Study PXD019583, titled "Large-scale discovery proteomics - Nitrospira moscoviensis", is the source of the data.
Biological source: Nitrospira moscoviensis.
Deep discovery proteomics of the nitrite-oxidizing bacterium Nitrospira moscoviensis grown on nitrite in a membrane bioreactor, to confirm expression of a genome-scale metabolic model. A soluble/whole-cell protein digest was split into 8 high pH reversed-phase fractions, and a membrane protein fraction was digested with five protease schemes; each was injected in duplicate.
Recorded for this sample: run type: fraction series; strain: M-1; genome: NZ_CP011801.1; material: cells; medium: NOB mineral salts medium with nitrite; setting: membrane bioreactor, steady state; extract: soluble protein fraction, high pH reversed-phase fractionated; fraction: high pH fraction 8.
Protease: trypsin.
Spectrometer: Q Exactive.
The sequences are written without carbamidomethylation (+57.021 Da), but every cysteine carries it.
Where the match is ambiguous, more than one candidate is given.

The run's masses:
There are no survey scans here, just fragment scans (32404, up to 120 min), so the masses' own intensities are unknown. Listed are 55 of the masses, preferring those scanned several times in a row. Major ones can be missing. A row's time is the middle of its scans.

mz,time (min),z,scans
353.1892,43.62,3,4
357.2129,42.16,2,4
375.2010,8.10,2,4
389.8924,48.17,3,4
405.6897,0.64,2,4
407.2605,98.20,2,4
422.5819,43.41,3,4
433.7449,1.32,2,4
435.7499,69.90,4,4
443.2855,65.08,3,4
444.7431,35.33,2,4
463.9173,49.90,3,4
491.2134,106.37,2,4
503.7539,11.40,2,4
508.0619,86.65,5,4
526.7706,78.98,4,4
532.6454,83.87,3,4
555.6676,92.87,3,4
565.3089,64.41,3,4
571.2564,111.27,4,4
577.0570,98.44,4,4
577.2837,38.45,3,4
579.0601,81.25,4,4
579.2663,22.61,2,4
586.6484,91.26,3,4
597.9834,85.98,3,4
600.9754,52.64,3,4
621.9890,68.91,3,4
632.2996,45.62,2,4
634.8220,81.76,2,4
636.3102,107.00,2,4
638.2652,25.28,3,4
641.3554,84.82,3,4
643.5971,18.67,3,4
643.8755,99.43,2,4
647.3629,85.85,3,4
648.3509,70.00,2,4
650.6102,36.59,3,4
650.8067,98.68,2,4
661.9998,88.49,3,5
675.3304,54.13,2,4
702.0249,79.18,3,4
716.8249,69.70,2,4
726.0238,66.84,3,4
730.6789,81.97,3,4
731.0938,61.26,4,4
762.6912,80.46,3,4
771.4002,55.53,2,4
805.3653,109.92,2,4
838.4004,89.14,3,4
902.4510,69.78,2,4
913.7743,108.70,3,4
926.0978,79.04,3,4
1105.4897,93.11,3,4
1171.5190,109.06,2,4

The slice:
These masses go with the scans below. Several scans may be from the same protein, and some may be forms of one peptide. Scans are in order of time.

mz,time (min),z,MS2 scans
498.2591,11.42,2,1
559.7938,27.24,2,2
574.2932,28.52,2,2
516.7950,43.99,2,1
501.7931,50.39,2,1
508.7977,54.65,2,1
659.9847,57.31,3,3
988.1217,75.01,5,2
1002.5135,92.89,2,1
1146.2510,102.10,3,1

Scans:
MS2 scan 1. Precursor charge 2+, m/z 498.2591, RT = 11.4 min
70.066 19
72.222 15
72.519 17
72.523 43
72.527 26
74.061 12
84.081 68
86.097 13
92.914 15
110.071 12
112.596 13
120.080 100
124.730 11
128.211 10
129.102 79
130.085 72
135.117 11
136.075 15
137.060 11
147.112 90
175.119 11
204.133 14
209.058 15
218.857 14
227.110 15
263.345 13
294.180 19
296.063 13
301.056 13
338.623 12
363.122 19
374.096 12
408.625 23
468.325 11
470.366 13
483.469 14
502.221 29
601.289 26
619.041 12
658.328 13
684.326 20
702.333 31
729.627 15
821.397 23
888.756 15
Suggested sequence: SREEVTFK (prob. 0.99)
Source protein: Putative Small-conductance mechanosensitive channel MscS (NITMOv2_2519, A0A0K2GEC1)
Fragment matches:
- imm. T, 74.06
- imm. K-NH3, 84.08
- imm. F, 120.08
- y1-H2O, 129.10
- y1-NH3, 130.09
- y1, 147.11
- b2-NH3, 227.11
- y2, 294.18
- b4, 502.22
- b5, 601.29
- b6-H2O, 684.33
- b6, 702.33

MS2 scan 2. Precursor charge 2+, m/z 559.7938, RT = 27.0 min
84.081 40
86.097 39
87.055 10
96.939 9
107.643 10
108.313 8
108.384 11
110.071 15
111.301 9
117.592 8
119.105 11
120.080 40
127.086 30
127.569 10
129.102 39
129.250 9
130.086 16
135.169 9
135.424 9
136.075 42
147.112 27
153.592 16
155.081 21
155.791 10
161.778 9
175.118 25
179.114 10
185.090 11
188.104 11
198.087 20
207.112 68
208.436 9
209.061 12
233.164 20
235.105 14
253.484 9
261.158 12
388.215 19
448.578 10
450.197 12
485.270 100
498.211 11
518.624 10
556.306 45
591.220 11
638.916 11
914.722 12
Suggested sequence: AYNTIAPPSGK (prob. 0.99)
Source protein: Transcription termination factor Rho (rho, A0A0K2G8R5)
Fragment matches:
- imm. K-NH3, 84.08
- imm. L/I, 86.10
- imm. N, 87.06
- y1-H2O, 129.10
- y1-NH3, 130.09
- imm. Y, 136.08
- y1, 147.11
- internal PS, 185.09
- a2, 207.11
- b2, 235.11
- y4, 388.22
- b4, 450.20
- y5, 485.27
- y6, 556.31

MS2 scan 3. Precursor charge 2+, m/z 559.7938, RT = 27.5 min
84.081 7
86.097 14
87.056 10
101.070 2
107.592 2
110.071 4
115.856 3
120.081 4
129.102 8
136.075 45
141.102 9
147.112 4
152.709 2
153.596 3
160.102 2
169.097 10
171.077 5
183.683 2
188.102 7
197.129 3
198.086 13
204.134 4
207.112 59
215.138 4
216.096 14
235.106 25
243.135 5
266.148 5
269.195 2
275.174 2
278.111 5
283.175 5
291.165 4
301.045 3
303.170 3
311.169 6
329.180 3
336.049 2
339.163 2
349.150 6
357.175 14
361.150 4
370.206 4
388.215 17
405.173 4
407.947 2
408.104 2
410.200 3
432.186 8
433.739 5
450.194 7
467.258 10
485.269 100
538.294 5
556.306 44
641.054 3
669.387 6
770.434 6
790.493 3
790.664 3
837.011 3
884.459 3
Same precursor as scan 2 and at about the same time. The peaks in common include that scan's b2, b4, y1, y4, y5 and y6.
Suggested sequence: AYNTIAPPSGK (prob. 0.99)
Source protein: Transcription termination factor Rho (rho, A0A0K2G8R5)
Fragment matches:
- imm. K-NH3, 84.08
- imm. L/I, 86.10
- imm. N, 87.06
- y1-H2O, 129.10
- imm. Y, 136.08
- internal AP-CO, 141.10
- y1, 147.11
- internal AP, 169.10
- internal NT-CO, 188.10
- internal TI-H2O, 197.13
- internal NT-H2O, 198.09
- y2, 204.13
- a2, 207.11
- internal TI, 215.14
- internal NT, 216.10
- b2, 235.11
- y5(2+), 243.14
- internal APP, 266.15
- internal YN, 278.11
- y3, 291.17
- internal NTI-H2O, 311.17
- internal NTI, 329.18
- internal PPSG, 339.16
- b3, 349.15
- y4-H2O, 370.21
- y4, 388.22
- b4-H2O, 432.19
- y9-H2O(2+), 433.74
- b4, 450.19
- y5-H2O, 467.26
- y5, 485.27
- y6-H2O, 538.29
- y6, 556.31
- y7, 669.39
- y8, 770.43

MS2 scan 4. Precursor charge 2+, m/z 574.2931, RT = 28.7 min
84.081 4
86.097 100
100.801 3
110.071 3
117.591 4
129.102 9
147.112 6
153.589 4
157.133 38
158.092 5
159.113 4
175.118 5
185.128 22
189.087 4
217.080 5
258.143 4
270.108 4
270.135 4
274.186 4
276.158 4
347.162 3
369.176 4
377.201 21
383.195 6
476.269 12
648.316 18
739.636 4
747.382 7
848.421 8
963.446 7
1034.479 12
Suggested sequence: IADTVGDVTEK (prob. 0.99)
Source protein: Putative Small-conductance mechanosensitive channel MscS (NITMOv2_2519, A0A0K2GEC1)
Fragment matches:
- imm. K-NH3, 84.08
- imm. L/I, 86.10
- y1-H2O, 129.10
- y1, 147.11
- a2, 157.13
- b2, 185.13
- internal DT-CO, 189.09
- internal DT, 217.08
- y2-H2O, 258.14
- y2, 276.16
- y3, 377.20
- b4-H2O, 383.20
- y4, 476.27
- y6, 648.32
- y7, 747.38
- y8, 848.42
- y9, 963.45
- y10, 1034.48

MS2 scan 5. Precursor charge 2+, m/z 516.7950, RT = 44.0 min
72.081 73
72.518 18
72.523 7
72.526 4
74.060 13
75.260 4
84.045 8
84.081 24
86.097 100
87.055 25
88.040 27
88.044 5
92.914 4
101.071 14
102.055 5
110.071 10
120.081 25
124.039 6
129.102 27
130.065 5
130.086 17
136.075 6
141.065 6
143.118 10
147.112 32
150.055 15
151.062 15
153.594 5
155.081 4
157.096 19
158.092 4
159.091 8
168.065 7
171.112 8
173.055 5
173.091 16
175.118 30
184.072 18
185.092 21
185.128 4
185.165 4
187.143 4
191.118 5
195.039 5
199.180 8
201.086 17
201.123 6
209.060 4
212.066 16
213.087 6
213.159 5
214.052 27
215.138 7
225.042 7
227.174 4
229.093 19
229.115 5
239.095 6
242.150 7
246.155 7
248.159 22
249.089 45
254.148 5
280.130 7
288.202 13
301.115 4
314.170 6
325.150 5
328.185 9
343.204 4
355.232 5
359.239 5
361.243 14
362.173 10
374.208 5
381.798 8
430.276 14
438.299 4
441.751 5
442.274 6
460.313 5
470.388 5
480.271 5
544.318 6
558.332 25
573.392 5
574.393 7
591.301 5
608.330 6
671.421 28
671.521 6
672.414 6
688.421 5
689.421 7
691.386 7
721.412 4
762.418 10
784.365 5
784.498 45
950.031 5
Suggested sequence: TM(ox)LLQAIAR (prob. 0.99)
Source protein: Transcription termination factor Rho (rho, A0A0K2G8R5)
Fragment matches:
- a1, 74.06
- imm. Q-NH3, 84.05
- imm. L/I, 86.10
- imm. Q, 101.07
- y1-NH3, 158.09
- y1, 175.12
- b2-CH4SO, 185.09
- y2, 246.16
- b2, 249.09
- internal LLQ, 355.23
- y3, 359.24
- b3, 362.17
- internal M(ox)LL, 374.21
- y4, 430.28
- y5, 558.33
- y6, 671.42
- y7, 784.50

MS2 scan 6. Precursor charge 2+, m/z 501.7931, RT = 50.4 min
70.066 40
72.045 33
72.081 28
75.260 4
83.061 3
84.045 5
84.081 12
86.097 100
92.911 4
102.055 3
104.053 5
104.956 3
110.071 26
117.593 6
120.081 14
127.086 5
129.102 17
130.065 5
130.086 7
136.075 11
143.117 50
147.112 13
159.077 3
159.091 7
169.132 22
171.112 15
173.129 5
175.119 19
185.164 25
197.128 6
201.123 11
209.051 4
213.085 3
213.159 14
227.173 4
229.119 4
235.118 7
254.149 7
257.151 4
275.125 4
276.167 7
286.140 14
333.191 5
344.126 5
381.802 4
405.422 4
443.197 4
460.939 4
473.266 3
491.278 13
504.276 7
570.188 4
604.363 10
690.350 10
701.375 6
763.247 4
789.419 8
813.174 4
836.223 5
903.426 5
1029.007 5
Suggested sequence: GLDLISGTVK (prob. 0.99)
Source protein: Imidazole glycerol phosphate synthase subunit HisH (hisH, A0A0K2G8K5)
Fragment matches:
- imm. V, 72.08
- imm. K-NH3, 84.08
- imm. L/I, 86.10
- y1-H2O, 129.10
- y1-NH3, 130.09
- a2, 143.12
- y1, 147.11
- b2, 171.11
- b3, 286.14
- y5-H2O, 473.27
- y5, 491.28
- y6, 604.36

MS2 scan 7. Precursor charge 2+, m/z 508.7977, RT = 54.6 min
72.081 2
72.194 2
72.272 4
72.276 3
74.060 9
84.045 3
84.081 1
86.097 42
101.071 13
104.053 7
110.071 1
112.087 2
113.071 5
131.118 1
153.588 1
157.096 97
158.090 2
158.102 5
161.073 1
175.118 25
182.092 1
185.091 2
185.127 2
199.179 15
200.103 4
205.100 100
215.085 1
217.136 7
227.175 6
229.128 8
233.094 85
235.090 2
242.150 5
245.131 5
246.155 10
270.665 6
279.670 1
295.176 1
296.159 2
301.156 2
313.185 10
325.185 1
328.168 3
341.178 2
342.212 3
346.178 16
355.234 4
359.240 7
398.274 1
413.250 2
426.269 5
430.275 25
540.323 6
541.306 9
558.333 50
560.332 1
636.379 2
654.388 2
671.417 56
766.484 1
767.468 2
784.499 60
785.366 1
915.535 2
Relative to scan 5, this peptide measures about 15.99 Da lighter. Shared peaks include scan 5's y1, y2, y3, y4, y5, y6 and y7. Shifted by that mass: that scan's b2 to 233.09, b3 to 346.18.
Suggested sequence: TMLLQAIAR (prob. 0.99)
Source protein: Transcription termination factor Rho (rho, A0A0K2G8R5)
Fragment matches:
- a1, 74.06
- imm. Q-NH3, 84.05
- imm. L/I, 86.10
- imm. Q, 101.07
- imm. M, 104.05
- imm. R-NH3, 112.09
- y1-NH3, 158.09
- y1, 175.12
- internal AI, 185.13
- internal LL-CO, 199.18
- internal QA, 200.10
- a2, 205.10
- b2-H2O, 215.09
- internal ML-CO, 217.14
- internal LL, 227.18
- y2-NH3, 229.13
- b2, 233.09
- internal LQ, 242.15
- internal ML, 245.13
- y2, 246.16
- y5(2+), 279.67
- internal LQA, 313.19
- b3-H2O, 328.17
- y3-NH3, 342.21
- b3, 346.18
- internal LLQ, 355.23
- y3, 359.24
- y4-NH3, 413.25
- internal LLQA, 426.27
- y4, 430.28
- y5-NH3, 541.31
- y5, 558.33
- y6-NH3, 654.39
- y6, 671.42
- y7-NH3, 767.47
- y7, 784.50
- y8, 915.54

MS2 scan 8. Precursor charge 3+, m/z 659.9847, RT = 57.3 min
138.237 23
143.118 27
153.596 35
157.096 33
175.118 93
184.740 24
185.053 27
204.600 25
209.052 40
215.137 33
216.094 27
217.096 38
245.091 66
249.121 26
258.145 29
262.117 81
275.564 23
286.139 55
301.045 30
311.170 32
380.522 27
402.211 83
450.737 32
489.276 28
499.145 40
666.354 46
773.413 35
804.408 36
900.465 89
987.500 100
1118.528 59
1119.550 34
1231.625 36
Suggested sequence: FNEAGVEIMSPHYTQVR (prob. 0.99)
Source protein: Putative Small-conductance mechanosensitive channel MscS (NITMOv2_2519, A0A0K2GEC1)
Fragment matches:
- internal GV, 157.10
- y1, 175.12
- b2-NH3, 245.09
- b2, 262.12
- internal GVE, 286.14
- y6(2+), 402.21
- y7(2+), 450.74
- y5, 666.35
- y7, 900.47
- y8, 987.50
- y9, 1118.53
- y10, 1231.63

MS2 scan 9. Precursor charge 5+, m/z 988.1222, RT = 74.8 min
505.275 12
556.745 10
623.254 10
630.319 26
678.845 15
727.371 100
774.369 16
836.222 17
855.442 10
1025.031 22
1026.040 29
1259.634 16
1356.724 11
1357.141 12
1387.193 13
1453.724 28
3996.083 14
Suggested sequence: no confident match

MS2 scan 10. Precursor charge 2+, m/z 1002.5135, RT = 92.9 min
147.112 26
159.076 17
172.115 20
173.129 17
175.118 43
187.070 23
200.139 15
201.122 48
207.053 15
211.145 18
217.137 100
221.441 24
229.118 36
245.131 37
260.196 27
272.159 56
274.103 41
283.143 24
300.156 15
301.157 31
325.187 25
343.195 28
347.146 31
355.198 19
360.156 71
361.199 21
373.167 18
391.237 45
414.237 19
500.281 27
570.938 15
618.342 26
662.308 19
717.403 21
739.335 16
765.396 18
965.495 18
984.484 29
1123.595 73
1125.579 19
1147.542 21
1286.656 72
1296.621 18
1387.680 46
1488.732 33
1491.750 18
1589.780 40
Suggested sequence: SLAAATTTYGTTFVSAVWR at M+1 (prob. 0.99)
Source protein: Imidazole glycerol phosphate synthase subunit HisH (hisH, A0A0K2G8K5)
Fragment matches:
- a2, 173.13
- y1, 175.12
- b2, 201.12
- b3, 272.16
- b4-H2O, 325.19
- b4, 343.20
- y2, 361.20
- b5, 414.24
- y5, 618.34
- y6, 717.40
- y10, 1123.60
- y11, 1286.66
- y12, 1387.68
- y13, 1488.73
- y14, 1589.78

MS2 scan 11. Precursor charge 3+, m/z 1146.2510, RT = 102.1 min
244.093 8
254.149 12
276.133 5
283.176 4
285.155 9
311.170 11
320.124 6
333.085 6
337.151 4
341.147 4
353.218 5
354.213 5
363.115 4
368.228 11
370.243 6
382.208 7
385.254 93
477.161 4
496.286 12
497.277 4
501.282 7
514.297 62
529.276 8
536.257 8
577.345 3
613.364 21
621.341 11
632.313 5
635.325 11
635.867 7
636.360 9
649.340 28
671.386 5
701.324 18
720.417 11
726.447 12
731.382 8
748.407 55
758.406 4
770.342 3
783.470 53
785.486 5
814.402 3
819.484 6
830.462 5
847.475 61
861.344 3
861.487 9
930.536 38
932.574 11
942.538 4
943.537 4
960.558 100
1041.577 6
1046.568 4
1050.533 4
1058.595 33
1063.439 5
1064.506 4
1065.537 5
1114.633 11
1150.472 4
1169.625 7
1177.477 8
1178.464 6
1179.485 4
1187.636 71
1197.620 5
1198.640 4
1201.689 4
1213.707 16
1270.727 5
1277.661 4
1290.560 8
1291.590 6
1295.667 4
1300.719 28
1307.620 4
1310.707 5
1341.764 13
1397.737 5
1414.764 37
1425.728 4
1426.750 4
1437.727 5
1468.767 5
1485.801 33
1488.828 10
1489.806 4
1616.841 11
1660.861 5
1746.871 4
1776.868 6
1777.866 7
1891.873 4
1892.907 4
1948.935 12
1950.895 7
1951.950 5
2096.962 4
Suggested sequence: VIGNAGHVVLPGVGAFGDCMANIEQFGLVEPIR (prob. 0.99)
Source protein: Imidazole glycerol phosphate synthase subunit HisH (hisH, A0A0K2G8K5)
Fragment matches:
- internal PGV, 254.15
- internal QF, 276.13
- internal IGN, 285.16
- internal PGVG, 311.17
- internal FGD, 320.12
- internal GDC, 333.09
- internal CMA, 363.12
- y3-NH3, 368.23
- internal PGVGA, 382.21
- y3, 385.25
- y4-H2O, 496.29
- y4, 514.30
- internal PGVGAF, 529.28
- y5, 613.36
- a7, 621.34
- b7-NH3, 632.31
- b14(2+), 635.87
- b7, 649.34
- b15(2+), 671.39
- a8, 720.42
- y6, 726.45
- b8-NH3, 731.38
- b8, 748.41
- y7, 783.47
- a9, 819.48
- b9, 847.48
- y8, 930.54
- b10-NH3, 943.54
- b10, 960.56
- y9-NH3, 1041.58
- y9, 1058.60
- b12, 1114.63
- y10-H2O, 1169.63
- y10, 1187.64
- b13, 1213.71
- b14, 1270.73
- y11, 1300.72
- b15, 1341.76
- y12-NH3, 1397.74
- y12, 1414.76
- y13-NH3, 1468.77
- y13, 1485.80
- b16, 1488.83
- y14, 1616.84
- b18, 1660.86
- y15, 1776.87
- y15 M+1, 1777.87
- y17, 1948.94
- b20, 1951.95

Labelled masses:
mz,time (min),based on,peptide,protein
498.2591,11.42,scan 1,SREEVTFK,Putative Small-conductance mechanosensitive channel MscS (A0A0K2GEC1)
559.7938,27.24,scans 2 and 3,AYNTIAPPSGK,rho
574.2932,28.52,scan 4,IADTVGDVTEK,Putative Small-conductance mechanosensitive channel MscS (A0A0K2GEC1)
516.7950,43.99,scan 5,TM(ox)LLQAIAR,rho
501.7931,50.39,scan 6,GLDLISGTVK,hisH
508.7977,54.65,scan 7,TMLLQAIAR,rho
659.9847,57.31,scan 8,FNEAGVEIMSPHYTQVR,Putative Small-conductance mechanosensitive channel MscS (A0A0K2GEC1)
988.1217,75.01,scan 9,unlabelled,-
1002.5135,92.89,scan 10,SLAAATTTYGTTFVSAVWR at M+1,hisH
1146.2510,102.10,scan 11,VIGNAGHVVLPGVGAFGDCMANIEQFGLVEPIR,hisH

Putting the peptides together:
- Scans 1, 4 and 8: 3 peptides of Putative Small-conductance mechanosensitive channel MscS (NITMOv2_2519, A0A0K2GEC1). These scans cover residues 133-140, 373-383 and 500-516 of its 554 residues.
- Scans 2, 3, 5 and 7: 2 peptides of Transcription termination factor Rho (rho, A0A0K2G8R5). These scans cover residues 190-198 and 278-288 of its 423 residues.
- Scans 6, 10 and 11: 3 peptides of Imidazole glycerol phosphate synthase subunit HisH (hisH, A0A0K2G8K5). These scans cover residues 34-66, 97-106 and 156-174 of its 202 residues.